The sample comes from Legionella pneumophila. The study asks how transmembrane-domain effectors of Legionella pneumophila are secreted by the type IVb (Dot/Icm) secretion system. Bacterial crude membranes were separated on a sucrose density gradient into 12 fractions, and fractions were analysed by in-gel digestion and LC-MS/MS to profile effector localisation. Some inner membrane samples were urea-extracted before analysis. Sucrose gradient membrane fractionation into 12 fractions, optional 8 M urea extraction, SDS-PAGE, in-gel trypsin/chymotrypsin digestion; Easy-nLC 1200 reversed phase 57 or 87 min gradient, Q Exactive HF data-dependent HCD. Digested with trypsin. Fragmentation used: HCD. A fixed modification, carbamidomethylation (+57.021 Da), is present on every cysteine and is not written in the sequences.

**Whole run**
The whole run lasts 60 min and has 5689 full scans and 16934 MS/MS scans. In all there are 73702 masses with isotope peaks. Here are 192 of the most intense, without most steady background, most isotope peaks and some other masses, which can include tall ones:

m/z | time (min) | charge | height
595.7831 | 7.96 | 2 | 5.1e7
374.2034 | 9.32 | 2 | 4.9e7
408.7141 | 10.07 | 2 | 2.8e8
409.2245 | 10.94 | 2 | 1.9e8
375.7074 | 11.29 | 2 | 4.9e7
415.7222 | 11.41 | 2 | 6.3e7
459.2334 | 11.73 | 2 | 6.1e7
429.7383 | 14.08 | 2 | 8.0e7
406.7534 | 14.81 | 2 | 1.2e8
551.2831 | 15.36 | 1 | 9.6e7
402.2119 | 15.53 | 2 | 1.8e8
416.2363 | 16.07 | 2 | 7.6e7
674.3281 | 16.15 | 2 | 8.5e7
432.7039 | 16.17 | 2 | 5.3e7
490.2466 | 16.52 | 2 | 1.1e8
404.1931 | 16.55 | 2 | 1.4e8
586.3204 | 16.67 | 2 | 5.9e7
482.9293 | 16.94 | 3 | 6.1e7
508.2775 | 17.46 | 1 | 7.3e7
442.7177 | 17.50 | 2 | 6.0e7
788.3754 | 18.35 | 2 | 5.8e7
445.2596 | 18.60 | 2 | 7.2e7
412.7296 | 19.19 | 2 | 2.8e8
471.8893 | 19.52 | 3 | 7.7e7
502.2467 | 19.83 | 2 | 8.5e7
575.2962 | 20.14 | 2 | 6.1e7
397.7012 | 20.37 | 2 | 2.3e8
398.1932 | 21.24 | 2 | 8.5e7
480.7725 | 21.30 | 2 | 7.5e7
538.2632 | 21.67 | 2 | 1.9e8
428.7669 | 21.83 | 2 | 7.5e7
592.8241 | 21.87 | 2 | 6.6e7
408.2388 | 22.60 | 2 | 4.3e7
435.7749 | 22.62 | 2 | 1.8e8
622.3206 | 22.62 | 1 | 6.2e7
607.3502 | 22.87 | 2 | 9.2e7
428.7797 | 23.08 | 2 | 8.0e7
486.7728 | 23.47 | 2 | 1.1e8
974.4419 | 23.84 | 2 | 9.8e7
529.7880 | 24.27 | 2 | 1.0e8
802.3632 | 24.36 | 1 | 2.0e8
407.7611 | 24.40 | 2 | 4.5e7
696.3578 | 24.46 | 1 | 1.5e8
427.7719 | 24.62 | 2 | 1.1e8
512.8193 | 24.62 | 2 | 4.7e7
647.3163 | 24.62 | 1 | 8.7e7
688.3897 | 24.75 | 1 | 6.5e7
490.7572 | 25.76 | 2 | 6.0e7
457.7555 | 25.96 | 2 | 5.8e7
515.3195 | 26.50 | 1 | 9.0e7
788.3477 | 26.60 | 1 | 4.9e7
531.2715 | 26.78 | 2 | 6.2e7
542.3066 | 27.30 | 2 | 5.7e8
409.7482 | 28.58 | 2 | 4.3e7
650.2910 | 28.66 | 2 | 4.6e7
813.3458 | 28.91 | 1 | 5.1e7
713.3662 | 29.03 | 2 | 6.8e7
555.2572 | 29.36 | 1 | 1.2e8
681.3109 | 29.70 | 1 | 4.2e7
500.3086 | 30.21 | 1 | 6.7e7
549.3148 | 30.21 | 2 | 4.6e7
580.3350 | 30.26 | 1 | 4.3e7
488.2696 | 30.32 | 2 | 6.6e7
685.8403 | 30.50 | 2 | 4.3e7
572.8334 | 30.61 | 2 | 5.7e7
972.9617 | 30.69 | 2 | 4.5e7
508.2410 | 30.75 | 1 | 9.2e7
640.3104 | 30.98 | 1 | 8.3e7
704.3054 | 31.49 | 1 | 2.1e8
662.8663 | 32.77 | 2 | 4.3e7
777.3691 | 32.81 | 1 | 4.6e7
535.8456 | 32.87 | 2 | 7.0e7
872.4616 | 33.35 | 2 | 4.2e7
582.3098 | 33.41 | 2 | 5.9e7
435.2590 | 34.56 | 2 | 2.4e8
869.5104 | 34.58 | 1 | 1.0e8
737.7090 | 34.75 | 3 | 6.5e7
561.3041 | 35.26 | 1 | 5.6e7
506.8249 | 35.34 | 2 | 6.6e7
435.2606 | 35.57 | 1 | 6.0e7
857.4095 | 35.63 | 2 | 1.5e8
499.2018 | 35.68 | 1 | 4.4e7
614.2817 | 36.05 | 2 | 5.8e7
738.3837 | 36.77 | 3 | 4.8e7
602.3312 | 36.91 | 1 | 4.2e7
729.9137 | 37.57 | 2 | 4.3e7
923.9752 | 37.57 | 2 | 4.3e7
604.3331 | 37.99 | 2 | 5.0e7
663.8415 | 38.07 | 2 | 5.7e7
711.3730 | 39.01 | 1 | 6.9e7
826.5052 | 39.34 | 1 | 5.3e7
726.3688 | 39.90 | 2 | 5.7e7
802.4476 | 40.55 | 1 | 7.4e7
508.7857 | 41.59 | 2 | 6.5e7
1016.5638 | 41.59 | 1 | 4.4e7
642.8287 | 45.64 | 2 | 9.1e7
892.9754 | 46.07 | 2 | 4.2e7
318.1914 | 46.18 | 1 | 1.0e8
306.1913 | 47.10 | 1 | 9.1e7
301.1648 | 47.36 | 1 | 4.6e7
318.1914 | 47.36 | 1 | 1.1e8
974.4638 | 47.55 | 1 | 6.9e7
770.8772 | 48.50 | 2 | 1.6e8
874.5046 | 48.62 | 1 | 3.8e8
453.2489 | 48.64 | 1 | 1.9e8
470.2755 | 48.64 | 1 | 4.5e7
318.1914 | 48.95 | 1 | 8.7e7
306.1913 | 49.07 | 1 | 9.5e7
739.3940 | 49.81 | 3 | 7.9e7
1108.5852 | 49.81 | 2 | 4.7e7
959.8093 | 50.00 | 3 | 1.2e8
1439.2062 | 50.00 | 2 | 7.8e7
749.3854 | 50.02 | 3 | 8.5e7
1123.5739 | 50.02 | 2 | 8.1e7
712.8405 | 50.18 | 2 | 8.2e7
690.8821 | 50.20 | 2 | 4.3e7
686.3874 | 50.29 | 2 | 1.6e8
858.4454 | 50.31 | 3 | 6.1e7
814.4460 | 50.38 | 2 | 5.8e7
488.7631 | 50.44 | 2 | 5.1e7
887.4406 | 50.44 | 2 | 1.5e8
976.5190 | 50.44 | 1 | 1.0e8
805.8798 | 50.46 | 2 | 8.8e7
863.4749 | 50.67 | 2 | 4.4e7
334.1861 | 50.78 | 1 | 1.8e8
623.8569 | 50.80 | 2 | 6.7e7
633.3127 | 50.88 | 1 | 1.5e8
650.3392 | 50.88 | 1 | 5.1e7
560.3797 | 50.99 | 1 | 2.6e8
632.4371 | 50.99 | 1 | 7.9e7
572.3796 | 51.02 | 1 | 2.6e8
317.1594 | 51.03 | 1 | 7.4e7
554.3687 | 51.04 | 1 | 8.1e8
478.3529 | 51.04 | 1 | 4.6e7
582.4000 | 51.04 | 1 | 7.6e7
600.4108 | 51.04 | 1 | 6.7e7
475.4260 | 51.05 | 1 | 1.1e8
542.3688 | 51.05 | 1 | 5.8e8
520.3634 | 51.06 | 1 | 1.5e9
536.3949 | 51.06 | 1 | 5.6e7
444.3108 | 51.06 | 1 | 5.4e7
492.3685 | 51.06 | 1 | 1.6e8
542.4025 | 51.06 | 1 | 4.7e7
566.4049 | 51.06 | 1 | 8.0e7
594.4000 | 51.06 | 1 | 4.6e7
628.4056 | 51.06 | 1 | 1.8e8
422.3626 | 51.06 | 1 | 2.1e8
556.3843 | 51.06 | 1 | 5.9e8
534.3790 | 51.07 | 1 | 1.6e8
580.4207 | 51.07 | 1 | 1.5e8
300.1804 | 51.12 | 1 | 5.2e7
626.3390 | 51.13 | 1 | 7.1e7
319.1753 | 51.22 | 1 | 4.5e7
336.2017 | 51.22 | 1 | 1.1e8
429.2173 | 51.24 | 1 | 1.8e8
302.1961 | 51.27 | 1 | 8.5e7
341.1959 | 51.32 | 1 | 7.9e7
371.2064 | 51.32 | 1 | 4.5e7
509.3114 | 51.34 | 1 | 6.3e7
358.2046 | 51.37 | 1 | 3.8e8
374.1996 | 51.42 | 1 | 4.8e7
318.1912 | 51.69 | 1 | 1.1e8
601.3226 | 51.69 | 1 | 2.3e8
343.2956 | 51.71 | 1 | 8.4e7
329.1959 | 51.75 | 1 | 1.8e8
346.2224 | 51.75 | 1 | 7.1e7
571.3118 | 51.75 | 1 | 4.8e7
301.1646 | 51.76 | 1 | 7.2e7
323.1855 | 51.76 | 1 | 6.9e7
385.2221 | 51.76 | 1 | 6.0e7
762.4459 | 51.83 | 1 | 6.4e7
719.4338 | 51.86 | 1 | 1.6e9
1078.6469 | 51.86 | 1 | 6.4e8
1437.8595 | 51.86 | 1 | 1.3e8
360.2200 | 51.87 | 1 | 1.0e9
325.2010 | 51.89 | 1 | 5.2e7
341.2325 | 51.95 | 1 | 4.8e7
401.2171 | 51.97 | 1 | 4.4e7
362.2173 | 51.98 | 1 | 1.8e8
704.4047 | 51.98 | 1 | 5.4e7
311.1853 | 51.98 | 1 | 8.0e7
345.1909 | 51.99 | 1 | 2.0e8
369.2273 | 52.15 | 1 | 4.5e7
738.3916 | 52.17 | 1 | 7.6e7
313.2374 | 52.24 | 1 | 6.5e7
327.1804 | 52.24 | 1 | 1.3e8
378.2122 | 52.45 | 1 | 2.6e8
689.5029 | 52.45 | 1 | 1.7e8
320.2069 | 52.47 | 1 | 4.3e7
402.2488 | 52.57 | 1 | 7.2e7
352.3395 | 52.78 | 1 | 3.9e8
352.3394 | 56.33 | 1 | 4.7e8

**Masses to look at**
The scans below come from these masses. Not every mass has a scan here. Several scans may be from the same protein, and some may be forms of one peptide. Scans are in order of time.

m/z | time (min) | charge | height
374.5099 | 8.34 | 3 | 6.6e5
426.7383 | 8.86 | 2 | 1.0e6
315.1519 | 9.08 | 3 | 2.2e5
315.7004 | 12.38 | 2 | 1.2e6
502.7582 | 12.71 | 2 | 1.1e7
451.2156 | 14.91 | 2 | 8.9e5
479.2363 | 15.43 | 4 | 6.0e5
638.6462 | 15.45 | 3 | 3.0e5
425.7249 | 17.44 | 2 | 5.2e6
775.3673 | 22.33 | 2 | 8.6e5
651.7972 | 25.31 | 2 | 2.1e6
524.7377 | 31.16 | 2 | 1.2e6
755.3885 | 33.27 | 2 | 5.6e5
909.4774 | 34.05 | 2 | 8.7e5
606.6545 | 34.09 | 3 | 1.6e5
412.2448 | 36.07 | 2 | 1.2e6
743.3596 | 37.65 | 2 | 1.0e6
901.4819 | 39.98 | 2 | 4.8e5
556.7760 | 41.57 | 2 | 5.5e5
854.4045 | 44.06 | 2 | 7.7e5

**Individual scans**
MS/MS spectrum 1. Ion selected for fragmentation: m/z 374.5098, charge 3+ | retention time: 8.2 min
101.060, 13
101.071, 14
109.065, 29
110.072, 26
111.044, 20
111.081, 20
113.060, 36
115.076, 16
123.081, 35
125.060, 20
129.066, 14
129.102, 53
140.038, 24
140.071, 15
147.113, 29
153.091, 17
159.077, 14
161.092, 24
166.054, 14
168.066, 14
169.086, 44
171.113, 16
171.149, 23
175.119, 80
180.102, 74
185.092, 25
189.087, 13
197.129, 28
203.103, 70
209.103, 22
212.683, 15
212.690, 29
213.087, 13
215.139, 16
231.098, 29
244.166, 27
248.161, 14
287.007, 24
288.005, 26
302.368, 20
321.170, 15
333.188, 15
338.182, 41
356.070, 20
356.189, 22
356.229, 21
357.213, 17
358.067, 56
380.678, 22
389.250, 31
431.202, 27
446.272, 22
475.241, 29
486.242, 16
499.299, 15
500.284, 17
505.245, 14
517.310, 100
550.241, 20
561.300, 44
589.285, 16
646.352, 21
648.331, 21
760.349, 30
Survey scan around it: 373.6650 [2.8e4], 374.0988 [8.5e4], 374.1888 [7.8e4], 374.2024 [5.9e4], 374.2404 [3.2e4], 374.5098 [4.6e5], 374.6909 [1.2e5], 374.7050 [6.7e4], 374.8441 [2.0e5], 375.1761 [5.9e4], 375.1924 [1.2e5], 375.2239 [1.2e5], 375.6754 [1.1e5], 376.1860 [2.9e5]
Plausible peptides:
1. LM[Oxidation]TGNNHYR (confidence 99%)
Source protein: Acyl-coenzyme A dehydrogenase (JBJ86_06495, A0AAN5T0Y3)
Labelled peaks: 110.072 is imm(H) | 175.119 is y1 | 197.129 is b2-CH4SO | 338.182 is y2 | 380.678 is y6^2+ | 431.202 is y7^2+ | 475.241 is y3 | 589.285 is y4 | 760.349 is y6

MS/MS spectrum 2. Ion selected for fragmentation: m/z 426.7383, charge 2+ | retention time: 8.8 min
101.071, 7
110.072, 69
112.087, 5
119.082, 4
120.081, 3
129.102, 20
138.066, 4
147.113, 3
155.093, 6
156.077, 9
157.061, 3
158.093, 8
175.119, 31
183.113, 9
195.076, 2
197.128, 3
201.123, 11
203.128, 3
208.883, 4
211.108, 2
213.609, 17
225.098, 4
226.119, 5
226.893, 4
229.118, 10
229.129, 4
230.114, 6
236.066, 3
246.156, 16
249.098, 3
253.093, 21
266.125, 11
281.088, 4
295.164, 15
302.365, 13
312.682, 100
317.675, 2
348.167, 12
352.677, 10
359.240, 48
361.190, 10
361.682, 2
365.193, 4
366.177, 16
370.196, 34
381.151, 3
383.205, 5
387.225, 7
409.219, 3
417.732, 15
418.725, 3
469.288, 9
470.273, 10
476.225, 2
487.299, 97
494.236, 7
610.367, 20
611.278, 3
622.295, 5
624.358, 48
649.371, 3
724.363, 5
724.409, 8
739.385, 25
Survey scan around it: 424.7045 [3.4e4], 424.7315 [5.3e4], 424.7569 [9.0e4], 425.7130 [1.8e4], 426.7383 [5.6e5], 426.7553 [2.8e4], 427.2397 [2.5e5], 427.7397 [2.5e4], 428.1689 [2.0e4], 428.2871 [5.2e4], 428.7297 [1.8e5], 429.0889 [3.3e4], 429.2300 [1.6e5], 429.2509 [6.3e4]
Plausible peptides:
1. LDHQLAR (confidence 99%)
Source protein: Acyl-coenzyme A dehydrogenase (JBJ86_06495, A0AAN5T0Y3)
Labelled peaks: 101.071 is imm(Q) | 110.072 is imm(H) | 112.087 is imm(R-NH3) | 158.093 is y1-NH3 | 175.119 is y1 | 201.123 is a2 | 211.108 is b2-H2O | 225.098 is internal DH-CO | 229.118 is b2 | 229.129 is y2-NH3 | 246.156 is y2 | 253.093 is internal DH | 266.125 is internal HQ | 312.682 is y5^2+ | 348.167 is b3-H2O | 359.240 is y3 | 361.190 is y6-H2O^2+ | 361.682 is y6-NH3^2+ | 366.177 is b3 | 370.196 is y6^2+ | 381.151 is internal DHQ | 417.732 is p-H2O^2+ | 469.288 is y4-H2O | 470.273 is y4-NH3 | 476.225 is b4-H2O | 487.299 is y4 | 494.236 is b4 | 624.358 is y5 | 739.385 is y6

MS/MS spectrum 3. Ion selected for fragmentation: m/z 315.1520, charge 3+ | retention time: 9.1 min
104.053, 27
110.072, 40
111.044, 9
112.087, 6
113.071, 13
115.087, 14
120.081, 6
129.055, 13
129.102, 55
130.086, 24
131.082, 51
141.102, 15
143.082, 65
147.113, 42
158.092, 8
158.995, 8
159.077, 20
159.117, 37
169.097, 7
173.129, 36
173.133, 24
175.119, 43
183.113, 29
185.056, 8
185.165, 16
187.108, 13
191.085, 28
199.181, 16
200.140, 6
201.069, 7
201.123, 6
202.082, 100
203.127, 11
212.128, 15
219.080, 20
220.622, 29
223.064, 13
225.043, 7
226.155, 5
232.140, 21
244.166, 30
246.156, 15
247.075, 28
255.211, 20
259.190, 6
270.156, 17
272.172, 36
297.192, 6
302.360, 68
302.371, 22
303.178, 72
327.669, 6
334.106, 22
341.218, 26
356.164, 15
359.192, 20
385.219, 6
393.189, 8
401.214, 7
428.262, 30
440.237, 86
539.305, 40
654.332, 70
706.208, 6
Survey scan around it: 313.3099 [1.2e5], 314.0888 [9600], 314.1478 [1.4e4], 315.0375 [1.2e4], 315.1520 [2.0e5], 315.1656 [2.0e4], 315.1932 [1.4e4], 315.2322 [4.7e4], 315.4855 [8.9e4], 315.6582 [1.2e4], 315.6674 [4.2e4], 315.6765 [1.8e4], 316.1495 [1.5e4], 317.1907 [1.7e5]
Plausible peptides:
1. ASMDVHAGR (confidence 99%)
Source protein: Acyl-coenzyme A dehydrogenase (JBJ86_06495, A0AAN5T0Y3)
Labelled peaks: 104.053 is imm(M) | 110.072 is imm(H) | 112.087 is imm(R-NH3) | 131.082 is a2 | 158.092 is y1-NH3 | 159.077 is b2 | 175.119 is y1 | 220.622 is y4^2+ | 232.140 is y2 | 270.156 is y5^2+ | 303.178 is y3 | 327.669 is y6^2+ | 334.106 is internal SMD | 393.189 is y7^2+ | 440.237 is y4 | 539.305 is y5 | 654.332 is y6

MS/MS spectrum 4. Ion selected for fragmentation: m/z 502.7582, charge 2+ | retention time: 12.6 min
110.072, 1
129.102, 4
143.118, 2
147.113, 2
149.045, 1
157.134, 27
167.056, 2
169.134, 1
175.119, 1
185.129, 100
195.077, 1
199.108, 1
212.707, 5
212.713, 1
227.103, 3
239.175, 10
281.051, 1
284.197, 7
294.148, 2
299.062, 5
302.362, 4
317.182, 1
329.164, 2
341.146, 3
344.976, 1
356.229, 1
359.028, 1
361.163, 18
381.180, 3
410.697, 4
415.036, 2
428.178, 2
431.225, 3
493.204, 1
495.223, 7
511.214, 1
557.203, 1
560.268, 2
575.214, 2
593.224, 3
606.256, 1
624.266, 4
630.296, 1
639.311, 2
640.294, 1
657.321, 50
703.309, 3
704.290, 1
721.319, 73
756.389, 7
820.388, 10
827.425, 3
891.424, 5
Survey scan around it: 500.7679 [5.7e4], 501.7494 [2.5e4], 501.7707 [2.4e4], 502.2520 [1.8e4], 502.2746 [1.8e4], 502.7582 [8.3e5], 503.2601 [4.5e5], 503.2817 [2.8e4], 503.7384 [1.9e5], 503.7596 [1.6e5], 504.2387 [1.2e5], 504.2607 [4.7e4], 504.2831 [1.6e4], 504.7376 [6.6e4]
Plausible peptides:
1. IAVPENSM[Oxidation]K (confidence 99%)
Source protein: Acyl-coenzyme A dehydrogenase (JBJ86_06495, A0AAN5T0Y3)
Labelled peaks: 129.102 is y1-H2O | 147.113 is y1 | 157.134 is a2 | 185.129 is b2 | 199.108 is internal PE-CO | 227.103 is internal PE | 284.197 is b3 | 294.148 is y2 | 317.182 is y3-CH4SO | 329.164 is y6-CH4SO^2+ | 341.146 is internal PEN | 361.163 is y6^2+ | 381.180 is y3 | 410.697 is y7^2+ | 428.178 is internal PENS | 431.225 is y4-CH4SO | 495.223 is y4 | 560.268 is y5-CH4SO | 575.214 is internal PENSM[Oxidation] | 606.256 is y5-H2O | 624.266 is y5 | 657.321 is y6-CH4SO | 703.309 is y6-H2O | 704.290 is y6-NH3 | 721.319 is y6 | 756.389 is y7-CH4SO | 820.388 is y7 | 827.425 is y8-CH4SO | 891.424 is y8

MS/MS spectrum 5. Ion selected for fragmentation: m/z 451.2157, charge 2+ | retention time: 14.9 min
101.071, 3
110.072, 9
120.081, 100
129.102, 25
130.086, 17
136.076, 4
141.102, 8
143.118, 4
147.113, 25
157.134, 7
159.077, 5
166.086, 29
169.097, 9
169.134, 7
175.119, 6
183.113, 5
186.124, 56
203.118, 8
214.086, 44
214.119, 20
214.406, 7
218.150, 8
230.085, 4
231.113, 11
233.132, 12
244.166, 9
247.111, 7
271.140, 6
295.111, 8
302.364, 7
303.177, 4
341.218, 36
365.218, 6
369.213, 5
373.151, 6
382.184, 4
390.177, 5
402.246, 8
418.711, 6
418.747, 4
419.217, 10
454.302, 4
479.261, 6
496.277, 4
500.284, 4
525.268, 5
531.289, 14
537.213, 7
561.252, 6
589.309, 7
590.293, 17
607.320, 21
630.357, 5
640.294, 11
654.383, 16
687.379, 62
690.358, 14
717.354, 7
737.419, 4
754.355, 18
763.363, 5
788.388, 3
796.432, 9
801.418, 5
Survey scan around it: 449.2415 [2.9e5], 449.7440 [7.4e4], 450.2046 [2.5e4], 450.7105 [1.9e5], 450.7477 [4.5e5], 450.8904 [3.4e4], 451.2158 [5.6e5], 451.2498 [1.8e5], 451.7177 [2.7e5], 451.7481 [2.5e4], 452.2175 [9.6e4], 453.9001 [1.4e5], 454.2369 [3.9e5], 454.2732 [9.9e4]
Plausible peptides:
1. FM[Oxidation]QNFAK (confidence 99%)
Source protein: Acyl-coenzyme A dehydrogenase (JBJ86_06495, A0AAN5T0Y3)
Labelled peaks: 101.071 is imm(Q) | 120.081 is imm(F) | 129.102 is y1-H2O | 130.086 is y1-NH3 | 147.113 is y1 | 218.150 is y2 | 231.113 is b2-CH4SO | 295.111 is b2 | 365.218 is y3 | 390.177 is internal QNF | 419.217 is p-CH4SO^2+ | 479.261 is y4 | 537.213 is b4 | 590.293 is y5-NH3 | 607.320 is y5 | 690.358 is y6-CH4SO | 754.355 is y6

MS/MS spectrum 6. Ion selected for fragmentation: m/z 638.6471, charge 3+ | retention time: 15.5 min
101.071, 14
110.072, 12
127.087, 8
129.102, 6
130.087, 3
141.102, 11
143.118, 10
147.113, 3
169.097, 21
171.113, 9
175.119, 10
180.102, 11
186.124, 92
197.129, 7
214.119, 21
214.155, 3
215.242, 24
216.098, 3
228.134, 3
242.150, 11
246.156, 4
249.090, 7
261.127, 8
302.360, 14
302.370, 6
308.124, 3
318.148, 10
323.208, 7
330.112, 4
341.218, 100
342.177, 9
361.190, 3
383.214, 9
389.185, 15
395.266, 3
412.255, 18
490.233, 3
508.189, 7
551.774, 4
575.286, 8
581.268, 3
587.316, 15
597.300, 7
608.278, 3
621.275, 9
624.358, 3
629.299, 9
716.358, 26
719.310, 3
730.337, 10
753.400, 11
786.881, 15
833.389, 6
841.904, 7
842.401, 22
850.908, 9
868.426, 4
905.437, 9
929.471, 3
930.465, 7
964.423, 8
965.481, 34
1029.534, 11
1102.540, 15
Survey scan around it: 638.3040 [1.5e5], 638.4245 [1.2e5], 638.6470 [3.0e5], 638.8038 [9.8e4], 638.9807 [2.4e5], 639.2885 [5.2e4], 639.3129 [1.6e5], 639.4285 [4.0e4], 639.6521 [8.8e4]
Plausible peptides:
1. NVQLNQDHPDEQLHAR (confidence 99%)
Source protein: Acyl-coenzyme A dehydrogenase (JBJ86_06495, A0AAN5T0Y3)
Labelled peaks: 101.071 is imm(Q) | 110.072 is imm(H) | 175.119 is y1 | 186.124 is a2 | 214.119 is b2 | 246.156 is y2 | 341.218 is internal VQL | 342.177 is b3 | 383.214 is y3 | 551.774 is y9^2+ | 581.268 is b10^2+ | 624.358 is y5 | 730.337 is y12^2+ | 753.400 is y6 | 786.881 is y13^2+ | 841.904 is y14-H2O^2+ | 842.401 is y14-NH3^2+ | 850.908 is y14^2+ | 868.426 is y7 | 965.481 is y8 | 1102.540 is y9

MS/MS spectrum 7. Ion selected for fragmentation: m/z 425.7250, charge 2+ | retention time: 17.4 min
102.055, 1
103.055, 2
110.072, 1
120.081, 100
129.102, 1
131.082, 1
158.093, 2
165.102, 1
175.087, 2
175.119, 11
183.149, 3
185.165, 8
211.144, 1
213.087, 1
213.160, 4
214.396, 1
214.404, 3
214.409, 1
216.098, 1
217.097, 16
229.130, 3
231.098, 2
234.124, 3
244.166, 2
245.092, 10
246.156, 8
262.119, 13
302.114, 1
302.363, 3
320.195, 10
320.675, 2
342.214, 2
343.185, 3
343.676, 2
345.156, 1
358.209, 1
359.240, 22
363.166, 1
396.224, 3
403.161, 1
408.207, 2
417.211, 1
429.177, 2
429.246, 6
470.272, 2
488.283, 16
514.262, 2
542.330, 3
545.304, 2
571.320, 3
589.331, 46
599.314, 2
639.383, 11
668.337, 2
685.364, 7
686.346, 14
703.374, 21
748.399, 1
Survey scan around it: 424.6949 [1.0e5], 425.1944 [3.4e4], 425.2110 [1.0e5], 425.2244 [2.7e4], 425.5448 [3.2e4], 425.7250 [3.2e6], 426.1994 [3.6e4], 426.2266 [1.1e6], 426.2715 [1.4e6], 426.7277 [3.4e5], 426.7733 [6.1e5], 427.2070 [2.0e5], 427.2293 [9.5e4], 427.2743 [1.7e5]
Plausible peptides:
1. FNTELAR (confidence 99%)
Source protein: Acyl-coenzyme A dehydrogenase (JBJ86_06495, A0AAN5T0Y3)
Labelled peaks: 102.055 is imm(E) | 120.081 is imm(F) | 158.093 is y1-NH3 | 175.119 is y1 | 213.087 is internal TE-H2O | 216.098 is internal NT | 229.130 is y2-NH3 | 231.098 is internal TE | 234.124 is a2 | 245.092 is b2-NH3 | 246.156 is y2 | 262.119 is b2 | 342.214 is y3-NH3 | 343.185 is y6-H2O^2+ | 343.676 is y6-NH3^2+ | 345.156 is b3-H2O | 359.240 is y3 | 363.166 is b3 | 417.211 is p-NH3^2+ | 470.272 is y4-H2O | 488.283 is y4 | 571.320 is y5-H2O | 589.331 is y5 | 685.364 is y6-H2O | 686.346 is y6-NH3 | 703.374 is y6

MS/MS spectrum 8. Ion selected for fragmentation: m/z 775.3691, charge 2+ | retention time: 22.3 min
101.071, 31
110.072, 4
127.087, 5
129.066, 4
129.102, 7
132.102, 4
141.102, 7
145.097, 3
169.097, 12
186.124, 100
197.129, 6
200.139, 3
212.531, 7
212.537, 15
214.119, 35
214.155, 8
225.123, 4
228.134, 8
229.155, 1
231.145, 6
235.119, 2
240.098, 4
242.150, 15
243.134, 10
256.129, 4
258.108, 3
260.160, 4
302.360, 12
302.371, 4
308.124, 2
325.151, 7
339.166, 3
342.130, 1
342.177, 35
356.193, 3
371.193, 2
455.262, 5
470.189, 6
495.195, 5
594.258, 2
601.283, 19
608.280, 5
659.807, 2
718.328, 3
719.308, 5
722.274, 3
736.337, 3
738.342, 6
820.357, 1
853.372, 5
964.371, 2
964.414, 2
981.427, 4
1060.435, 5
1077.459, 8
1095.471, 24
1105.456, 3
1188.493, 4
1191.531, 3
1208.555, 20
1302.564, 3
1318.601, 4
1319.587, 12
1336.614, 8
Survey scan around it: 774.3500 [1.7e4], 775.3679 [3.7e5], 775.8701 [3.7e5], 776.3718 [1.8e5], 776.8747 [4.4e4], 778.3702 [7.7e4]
Against scan 6, the neutral mass is about 364.20 Da lighter. Recurring here: that scan's b2 and b3. Moved by the same mass: scan 6's y5 to 260.160 (y2 here), y8 to 601.283 (y5 here), y9 to 738.342 (y6 here).
Plausible peptides:
1. NVQLNQDHPDEQL (confidence 99%)
Source protein: Acyl-coenzyme A dehydrogenase (JBJ86_06495, A0AAN5T0Y3)
Labelled peaks: 101.071 is imm(Q) | 110.072 is imm(H) | 132.102 is y1 | 186.124 is a2 | 200.139 is internal VQ-CO | 214.119 is b2 | 228.134 is internal VQ | 235.119 is internal HP | 240.098 is internal EQ-H2O | 242.150 is y2-H2O | 243.134 is y2-NH3 | 258.108 is internal EQ | 260.160 is y2 | 325.151 is b3-NH3 | 342.130 is internal PDE | 342.177 is b3 | 356.193 is internal QLN | 371.193 is y3-H2O | 455.262 is b4 | 470.189 is internal PDEQ | 495.195 is internal NQDH | 601.283 is y5 | 659.807 is y11-H2O^2+ | 738.342 is y6 | 853.372 is y7 | 981.427 is y8 | 1077.459 is y9-H2O | 1095.471 is y9 | 1191.531 is y10-NH3 | 1208.555 is y10 | 1318.601 is y11-H2O | 1319.587 is y11-NH3 | 1336.614 is y11

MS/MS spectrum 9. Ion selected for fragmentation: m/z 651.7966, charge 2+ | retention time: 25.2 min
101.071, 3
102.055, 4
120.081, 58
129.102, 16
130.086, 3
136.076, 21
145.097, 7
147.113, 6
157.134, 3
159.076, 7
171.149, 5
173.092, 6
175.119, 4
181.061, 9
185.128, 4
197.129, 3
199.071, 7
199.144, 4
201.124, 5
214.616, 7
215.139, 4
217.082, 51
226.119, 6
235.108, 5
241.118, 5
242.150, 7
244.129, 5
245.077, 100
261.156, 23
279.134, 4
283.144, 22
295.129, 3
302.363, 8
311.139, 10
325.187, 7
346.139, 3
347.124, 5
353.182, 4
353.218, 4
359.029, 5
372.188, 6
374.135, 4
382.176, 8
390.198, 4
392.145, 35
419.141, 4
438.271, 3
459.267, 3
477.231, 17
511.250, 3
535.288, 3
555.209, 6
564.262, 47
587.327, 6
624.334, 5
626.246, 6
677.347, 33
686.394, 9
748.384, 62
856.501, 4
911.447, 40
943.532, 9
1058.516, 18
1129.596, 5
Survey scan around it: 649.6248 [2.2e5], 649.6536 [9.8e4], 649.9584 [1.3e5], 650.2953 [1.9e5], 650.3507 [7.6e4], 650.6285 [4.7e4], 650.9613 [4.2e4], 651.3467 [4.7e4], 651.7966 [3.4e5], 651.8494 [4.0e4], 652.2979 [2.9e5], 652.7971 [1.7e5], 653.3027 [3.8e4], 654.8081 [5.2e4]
Plausible peptides:
1. DEFYAISSENK (confidence 99%)
Source protein: Acyl-coenzyme A dehydrogenase (JBJ86_06495, A0AAN5T0Y3)
Labelled peaks: 102.055 is imm(E) | 120.081 is imm(F) | 129.102 is y1-H2O | 130.086 is y1-NH3 | 136.076 is imm(Y) | 147.113 is y1 | 157.134 is internal AI-CO | 185.128 is internal AI | 201.124 is internal IS | 217.082 is a2 | 235.108 is internal YA | 244.129 is y2-NH3 | 245.077 is b2 | 261.156 is y2 | 283.144 is internal FY-CO | 311.139 is internal FY | 372.188 is y3-H2O | 374.135 is b3-H2O | 382.176 is internal FYA | 390.198 is y3 | 392.145 is b3 | 477.231 is y4 | 555.209 is b4 | 564.262 is y5 | 626.246 is b5 | 677.347 is y6 | 748.384 is y7 | 911.447 is y8 | 1058.516 is y9

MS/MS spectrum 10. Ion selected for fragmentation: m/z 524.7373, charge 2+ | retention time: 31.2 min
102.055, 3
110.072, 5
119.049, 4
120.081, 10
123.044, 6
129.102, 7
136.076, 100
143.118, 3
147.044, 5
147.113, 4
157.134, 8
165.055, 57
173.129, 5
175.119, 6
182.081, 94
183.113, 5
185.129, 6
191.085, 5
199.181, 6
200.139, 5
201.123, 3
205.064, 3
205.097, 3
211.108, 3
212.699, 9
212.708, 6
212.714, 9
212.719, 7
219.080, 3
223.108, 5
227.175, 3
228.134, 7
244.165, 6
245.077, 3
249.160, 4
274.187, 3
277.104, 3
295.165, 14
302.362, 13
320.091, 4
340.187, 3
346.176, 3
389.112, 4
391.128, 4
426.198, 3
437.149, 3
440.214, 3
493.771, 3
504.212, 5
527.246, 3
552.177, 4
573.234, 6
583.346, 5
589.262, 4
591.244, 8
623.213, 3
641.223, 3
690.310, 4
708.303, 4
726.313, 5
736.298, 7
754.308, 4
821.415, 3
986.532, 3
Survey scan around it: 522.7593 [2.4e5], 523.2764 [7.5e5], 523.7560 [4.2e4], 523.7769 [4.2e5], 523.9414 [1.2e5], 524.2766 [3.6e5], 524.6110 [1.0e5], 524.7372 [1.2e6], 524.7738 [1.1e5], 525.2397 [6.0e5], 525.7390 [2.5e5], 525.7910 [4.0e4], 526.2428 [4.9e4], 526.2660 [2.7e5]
Plausible peptides:
1. LADGM[Oxidation]SYLY (confidence 99%)
Source protein: Acyl-coenzyme A dehydrogenase (JBJ86_06495, A0AAN5T0Y3)
Labelled peaks: 136.076 is imm(Y) | 157.134 is a2 | 182.081 is y1 | 185.129 is b2 | 205.064 is internal GM[Oxidation] | 295.165 is y2 | 320.091 is internal DGM[Oxidation] | 391.128 is internal ADGM[Oxidation] | 440.214 is b5-CH4SO | 504.212 is b5 | 527.246 is y4-H2O | 573.234 is b6-H2O | 591.244 is b6 | 690.310 is b7-CH4SO | 726.313 is a7 | 736.298 is b7-H2O | 754.308 is b7

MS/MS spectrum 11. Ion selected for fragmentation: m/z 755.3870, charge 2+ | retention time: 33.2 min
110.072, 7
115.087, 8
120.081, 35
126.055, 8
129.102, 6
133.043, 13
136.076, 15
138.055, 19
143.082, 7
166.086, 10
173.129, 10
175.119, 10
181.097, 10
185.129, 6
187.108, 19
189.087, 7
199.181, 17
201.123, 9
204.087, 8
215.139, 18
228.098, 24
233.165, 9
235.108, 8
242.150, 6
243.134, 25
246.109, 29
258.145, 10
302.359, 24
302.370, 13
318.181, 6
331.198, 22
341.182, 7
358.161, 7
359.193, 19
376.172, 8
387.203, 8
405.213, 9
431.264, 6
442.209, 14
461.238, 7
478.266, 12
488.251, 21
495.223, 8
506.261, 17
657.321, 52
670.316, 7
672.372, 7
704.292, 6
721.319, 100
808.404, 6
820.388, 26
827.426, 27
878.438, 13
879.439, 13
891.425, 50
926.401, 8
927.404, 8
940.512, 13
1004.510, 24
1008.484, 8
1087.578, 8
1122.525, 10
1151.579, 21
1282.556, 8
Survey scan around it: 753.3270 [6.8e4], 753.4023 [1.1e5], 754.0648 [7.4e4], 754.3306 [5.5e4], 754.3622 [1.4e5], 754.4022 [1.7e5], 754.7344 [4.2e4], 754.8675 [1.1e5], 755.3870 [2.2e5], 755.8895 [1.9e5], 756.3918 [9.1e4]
Compared with scan 4, this peptide measures about 505.26 Da heavier. Shared peaks include scan 4's y4, y6, y7 and y8.
Plausible peptides:
1. TSGLFIAVPENSM[Oxidation]K (confidence 99%)
Source protein: Acyl-coenzyme A dehydrogenase (JBJ86_06495, A0AAN5T0Y3)
Labelled peaks: 120.081 is imm(F) | 129.102 is y1-H2O | 185.129 is internal IA | 189.087 is b2 | 228.098 is b3-H2O | 246.109 is b3 | 258.145 is internal SGL | 318.181 is internal GLF | 331.198 is a4 | 341.182 is b4-H2O | 359.193 is b4 | 405.213 is internal SGLF | 431.264 is internal GLFI | 478.266 is a5 | 488.251 is b5-H2O | 495.223 is y4 | 506.261 is b5 | 657.321 is y6-CH4SO | 672.372 is b7-H2O | 704.292 is y6-NH3 | 721.319 is y6 | 820.388 is y7 | 827.426 is y8-CH4SO | 891.425 is y8 | 940.512 is y9-CH4SO | 1004.510 is y9 | 1087.578 is y10-CH4SO | 1151.579 is y10

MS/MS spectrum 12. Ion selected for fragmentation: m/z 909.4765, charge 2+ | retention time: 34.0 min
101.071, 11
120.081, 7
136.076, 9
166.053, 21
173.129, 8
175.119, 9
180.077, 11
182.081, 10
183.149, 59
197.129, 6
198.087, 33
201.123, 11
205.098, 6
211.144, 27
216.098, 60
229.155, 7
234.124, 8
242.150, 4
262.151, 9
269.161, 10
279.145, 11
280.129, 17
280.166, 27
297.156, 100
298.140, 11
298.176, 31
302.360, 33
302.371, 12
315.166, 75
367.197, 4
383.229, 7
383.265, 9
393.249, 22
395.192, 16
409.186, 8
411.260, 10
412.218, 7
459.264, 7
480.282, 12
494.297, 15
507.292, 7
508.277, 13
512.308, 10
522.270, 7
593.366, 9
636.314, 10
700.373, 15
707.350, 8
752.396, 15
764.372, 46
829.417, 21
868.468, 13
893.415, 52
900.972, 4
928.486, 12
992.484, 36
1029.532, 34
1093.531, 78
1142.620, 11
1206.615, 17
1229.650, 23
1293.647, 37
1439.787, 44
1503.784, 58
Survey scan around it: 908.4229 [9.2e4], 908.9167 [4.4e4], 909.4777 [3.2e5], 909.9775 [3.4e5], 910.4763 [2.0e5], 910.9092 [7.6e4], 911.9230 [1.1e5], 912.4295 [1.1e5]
Plausible peptides:
1. QSVPISITVEGANIM[Oxidation]SR (confidence 99%)
Source protein: Acyl-coenzyme A dehydrogenase (JBJ86_06495, A0AAN5T0Y3)
Labelled peaks: 101.071 is a1 | 173.129 is internal IS-CO | 175.119 is y1 | 183.149 is internal PI-CO | 197.129 is internal VP | 198.087 is b2-H2O | 201.123 is internal IS | 211.144 is internal PI | 216.098 is b2 | 262.151 is y2 | 280.166 is internal PIS-H2O | 297.156 is b3-H2O | 298.140 is b3-NH3 | 298.176 is internal PIS | 315.166 is b3 | 395.192 is b4-NH3 | 409.186 is y3 | 411.260 is internal PISI | 412.218 is b4 | 507.292 is b5-H2O | 508.277 is b5-NH3 | 512.308 is internal PISIT | 522.270 is y4 | 636.314 is y5 | 700.373 is y7-CH4SO | 707.350 is y6 | 752.396 is y14^2+ | 764.372 is y7 | 829.417 is y8-CH4SO | 893.415 is y8 | 928.486 is y9-CH4SO | 992.484 is y9 | 1029.532 is y10-CH4SO | 1093.531 is y10 | 1142.620 is y11-CH4SO | 1206.615 is y11 | 1229.650 is y12-CH4SO | 1293.647 is y12 | 1439.787 is y14-CH4SO | 1503.784 is y14

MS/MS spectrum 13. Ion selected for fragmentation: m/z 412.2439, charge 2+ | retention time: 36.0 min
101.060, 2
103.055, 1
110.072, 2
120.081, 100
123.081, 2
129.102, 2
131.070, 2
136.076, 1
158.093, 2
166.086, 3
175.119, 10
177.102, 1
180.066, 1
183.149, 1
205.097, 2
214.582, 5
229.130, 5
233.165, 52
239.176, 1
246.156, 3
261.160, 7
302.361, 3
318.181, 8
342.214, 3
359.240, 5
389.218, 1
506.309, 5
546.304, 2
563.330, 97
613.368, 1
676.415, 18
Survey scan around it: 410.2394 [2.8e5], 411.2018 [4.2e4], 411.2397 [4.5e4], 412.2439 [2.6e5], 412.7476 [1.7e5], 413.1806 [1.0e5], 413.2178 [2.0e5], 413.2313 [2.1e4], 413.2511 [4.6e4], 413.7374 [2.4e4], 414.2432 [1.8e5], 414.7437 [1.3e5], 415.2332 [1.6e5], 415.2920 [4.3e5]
Plausible peptides:
1. FLGFIAR (confidence 99%)
Source protein: Acyl-coenzyme A dehydrogenase (JBJ86_06495, A0AAN5T0Y3)
Labelled peaks: 120.081 is imm(F) | 158.093 is y1-NH3 | 175.119 is y1 | 177.102 is internal GF-CO | 205.097 is internal GF | 229.130 is y2-NH3 | 233.165 is a2 | 246.156 is y2 | 261.160 is b2 | 318.181 is b3 | 342.214 is y3-NH3 | 359.240 is y3 | 389.218 is internal GFIA | 506.309 is y4 | 546.304 is y5-NH3 | 563.330 is y5 | 676.415 is y6

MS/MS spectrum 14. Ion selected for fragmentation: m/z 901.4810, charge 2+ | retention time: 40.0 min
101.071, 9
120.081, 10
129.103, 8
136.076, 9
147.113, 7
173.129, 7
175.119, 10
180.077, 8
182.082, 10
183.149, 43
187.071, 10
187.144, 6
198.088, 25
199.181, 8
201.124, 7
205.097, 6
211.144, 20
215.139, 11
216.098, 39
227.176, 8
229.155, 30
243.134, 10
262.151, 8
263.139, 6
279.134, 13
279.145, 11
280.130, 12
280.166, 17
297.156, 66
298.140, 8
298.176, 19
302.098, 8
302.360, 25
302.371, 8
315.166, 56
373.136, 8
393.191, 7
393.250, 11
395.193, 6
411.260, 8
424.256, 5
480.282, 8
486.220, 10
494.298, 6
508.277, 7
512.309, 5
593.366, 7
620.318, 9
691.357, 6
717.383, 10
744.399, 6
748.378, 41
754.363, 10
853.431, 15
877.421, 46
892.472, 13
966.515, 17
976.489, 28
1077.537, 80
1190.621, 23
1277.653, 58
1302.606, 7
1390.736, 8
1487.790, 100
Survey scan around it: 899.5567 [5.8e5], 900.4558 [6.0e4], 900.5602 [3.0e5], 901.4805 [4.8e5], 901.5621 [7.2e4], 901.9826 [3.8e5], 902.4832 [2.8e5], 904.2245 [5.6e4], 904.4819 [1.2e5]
Against scan 12, the neutral mass is about 15.99 Da lighter. The peaks in common include scan 12's b2, b3, y1 and y2. Moved by the same mass: scan 12's y3 to 393.191, y5 to 620.318, y6 to 691.357, y7 to 748.378, y8 to 877.421.
Plausible peptides:
1. QSVPISITVEGANIMSR (confidence 99%)
Source protein: Acyl-coenzyme A dehydrogenase (JBJ86_06495, A0AAN5T0Y3)
Labelled peaks: 101.071 is a1 | 173.129 is internal IS-CO | 175.119 is y1 | 183.149 is internal PI-CO | 187.071 is internal EG | 187.144 is internal IT-CO | 198.088 is b2-H2O | 201.124 is internal IS | 211.144 is internal PI | 215.139 is internal IT | 216.098 is b2 | 262.151 is y2 | 280.166 is internal PIS-H2O | 297.156 is b3-H2O | 298.140 is b3-NH3 | 298.176 is internal PIS | 315.166 is b3 | 393.191 is y3 | 395.193 is b4-NH3 | 411.260 is internal PISI | 508.277 is b5-NH3 | 512.309 is internal PISIT | 620.318 is y5 | 691.357 is y6 | 744.399 is y14^2+ | 748.378 is y7 | 877.421 is y8 | 892.472 is p-H2O^2+ | 976.489 is y9 | 1077.537 is y10 | 1190.621 is y11 | 1277.653 is y12 | 1390.736 is y13 | 1487.790 is y14

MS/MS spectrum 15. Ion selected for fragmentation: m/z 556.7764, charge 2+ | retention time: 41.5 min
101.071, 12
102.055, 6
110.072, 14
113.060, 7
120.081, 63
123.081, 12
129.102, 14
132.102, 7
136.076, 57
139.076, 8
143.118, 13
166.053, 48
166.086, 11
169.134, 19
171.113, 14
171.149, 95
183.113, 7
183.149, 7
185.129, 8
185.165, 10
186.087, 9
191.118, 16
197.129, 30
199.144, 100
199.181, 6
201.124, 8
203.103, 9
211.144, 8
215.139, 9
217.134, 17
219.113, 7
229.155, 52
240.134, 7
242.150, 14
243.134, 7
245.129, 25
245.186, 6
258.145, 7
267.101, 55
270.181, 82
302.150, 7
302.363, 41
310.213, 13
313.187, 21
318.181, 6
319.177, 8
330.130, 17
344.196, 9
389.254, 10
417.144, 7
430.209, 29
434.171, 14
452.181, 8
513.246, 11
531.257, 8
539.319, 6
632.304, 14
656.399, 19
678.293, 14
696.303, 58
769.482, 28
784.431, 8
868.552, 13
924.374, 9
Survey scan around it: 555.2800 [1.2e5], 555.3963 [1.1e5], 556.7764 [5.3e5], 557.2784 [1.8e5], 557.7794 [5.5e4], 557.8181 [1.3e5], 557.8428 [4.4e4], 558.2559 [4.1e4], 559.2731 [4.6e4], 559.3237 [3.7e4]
Plausible peptides:
1. VVAFPFGQTM[Oxidation] (confidence 99%)
Source protein: Acyl-coenzyme A dehydrogenase (JBJ86_06495, A0AAN5T0Y3)
Labelled peaks: 101.071 is imm(Q) | 102.055 is y1-CH4SO | 120.081 is imm(F) | 143.118 is internal VA-CO | 166.053 is y1 | 171.113 is internal VA | 171.149 is a2 | 186.087 is internal GQ | 191.118 is internal AF-CO | 199.144 is b2 | 203.103 is y2-CH4SO | 217.134 is internal FP-CO | 219.113 is internal AF | 245.129 is internal FP | 267.101 is y2 | 270.181 is b3 | 302.150 is internal PFG | 318.181 is internal VAF | 430.209 is internal PFGQ | 434.171 is y4-H2O | 452.181 is y4 | 531.257 is internal PFGQT | 632.304 is y6-CH4SO | 678.293 is y6-H2O | 696.303 is y6

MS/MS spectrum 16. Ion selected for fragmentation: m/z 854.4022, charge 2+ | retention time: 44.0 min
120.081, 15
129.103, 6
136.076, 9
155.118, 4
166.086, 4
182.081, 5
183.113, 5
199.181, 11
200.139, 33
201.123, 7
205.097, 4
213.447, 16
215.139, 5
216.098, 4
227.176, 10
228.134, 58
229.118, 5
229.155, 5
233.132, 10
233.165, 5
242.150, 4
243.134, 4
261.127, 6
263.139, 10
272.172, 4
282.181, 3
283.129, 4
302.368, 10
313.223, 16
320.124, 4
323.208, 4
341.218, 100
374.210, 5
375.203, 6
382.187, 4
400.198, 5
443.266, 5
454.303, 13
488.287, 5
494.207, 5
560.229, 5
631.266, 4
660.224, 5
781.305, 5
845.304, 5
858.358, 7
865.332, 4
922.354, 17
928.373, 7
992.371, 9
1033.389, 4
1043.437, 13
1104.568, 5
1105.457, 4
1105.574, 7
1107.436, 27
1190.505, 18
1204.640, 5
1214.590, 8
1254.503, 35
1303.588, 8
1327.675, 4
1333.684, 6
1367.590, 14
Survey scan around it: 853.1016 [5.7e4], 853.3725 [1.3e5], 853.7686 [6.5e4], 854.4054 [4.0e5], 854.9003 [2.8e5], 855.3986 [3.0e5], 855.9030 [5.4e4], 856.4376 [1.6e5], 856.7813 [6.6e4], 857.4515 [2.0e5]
Plausible peptides:
1. NLLIFGQGSM[Oxidation]ACHPF (confidence 99%)
Source protein: Acyl-coenzyme A dehydrogenase (JBJ86_06495, A0AAN5T0Y3)
Labelled peaks: 120.081 is imm(F) | 166.086 is y1 | 199.181 is internal LL-CO | 200.139 is a2 | 205.097 is internal FG | 227.176 is internal LL | 228.134 is b2 | 263.139 is y2 | 313.223 is a3 | 323.208 is b3-H2O | 341.218 is b3 | 382.187 is y3-H2O | 400.198 is y3 | 454.303 is b4 | 560.229 is y4 | 631.266 is y5 | 858.358 is y8-CH4SO | 865.332 is y7 | 922.354 is y8 | 1033.389 is y9-NH3 | 1043.437 is y10-CH4SO | 1107.436 is y10 | 1190.505 is y11-CH4SO | 1254.503 is y11 | 1303.588 is y12-CH4SO | 1367.590 is y12

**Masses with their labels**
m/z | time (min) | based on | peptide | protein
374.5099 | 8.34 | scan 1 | LM[Oxidation]TGNNHYR | Acyl-coenzyme A dehydrogenase (A0AAN5T0Y3)
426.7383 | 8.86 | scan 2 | LDHQLAR | Acyl-coenzyme A dehydrogenase (A0AAN5T0Y3)
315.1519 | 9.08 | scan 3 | ASMDVHAGR | Acyl-coenzyme A dehydrogenase (A0AAN5T0Y3)
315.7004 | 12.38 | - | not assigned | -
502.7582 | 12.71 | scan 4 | IAVPENSM[Oxidation]K | Acyl-coenzyme A dehydrogenase (A0AAN5T0Y3)
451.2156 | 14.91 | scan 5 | FM[Oxidation]QNFAK | Acyl-coenzyme A dehydrogenase (A0AAN5T0Y3)
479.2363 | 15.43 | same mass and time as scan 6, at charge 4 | NVQLNQDHPDEQLHAR | Acyl-coenzyme A dehydrogenase (A0AAN5T0Y3)
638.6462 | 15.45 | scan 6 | NVQLNQDHPDEQLHAR | Acyl-coenzyme A dehydrogenase (A0AAN5T0Y3)
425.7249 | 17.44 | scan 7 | FNTELAR | Acyl-coenzyme A dehydrogenase (A0AAN5T0Y3)
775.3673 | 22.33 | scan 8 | NVQLNQDHPDEQL | Acyl-coenzyme A dehydrogenase (A0AAN5T0Y3)
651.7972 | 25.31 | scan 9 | DEFYAISSENK | Acyl-coenzyme A dehydrogenase (A0AAN5T0Y3)
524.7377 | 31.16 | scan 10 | LADGM[Oxidation]SYLY | Acyl-coenzyme A dehydrogenase (A0AAN5T0Y3)
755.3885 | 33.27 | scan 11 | TSGLFIAVPENSM[Oxidation]K | Acyl-coenzyme A dehydrogenase (A0AAN5T0Y3)
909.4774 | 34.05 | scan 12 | QSVPISITVEGANIM[Oxidation]SR | Acyl-coenzyme A dehydrogenase (A0AAN5T0Y3)
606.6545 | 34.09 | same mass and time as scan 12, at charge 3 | QSVPISITVEGANIM[Oxidation]SR | Acyl-coenzyme A dehydrogenase (A0AAN5T0Y3)
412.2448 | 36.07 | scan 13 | FLGFIAR | Acyl-coenzyme A dehydrogenase (A0AAN5T0Y3)
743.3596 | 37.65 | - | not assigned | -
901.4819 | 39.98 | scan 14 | QSVPISITVEGANIMSR | Acyl-coenzyme A dehydrogenase (A0AAN5T0Y3)
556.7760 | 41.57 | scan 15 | VVAFPFGQTM[Oxidation] | Acyl-coenzyme A dehydrogenase (A0AAN5T0Y3)
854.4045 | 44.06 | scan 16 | NLLIFGQGSM[Oxidation]ACHPF | Acyl-coenzyme A dehydrogenase (A0AAN5T0Y3)

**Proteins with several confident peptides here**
- Scans 1, 2, 3, 4, 5, 6, 7, 8, 9, 10, 11, 12, 13, 14, 15 and 16: 15 peptides of Acyl-coenzyme A dehydrogenase (JBJ86_06495, A0AAN5T0Y3). These scans cover residues 455-461, 466-474, 489-520, 523-533, 547-553, 560-573, 611-619, 627-642, 667-683 and 690-705 of its 812 residues.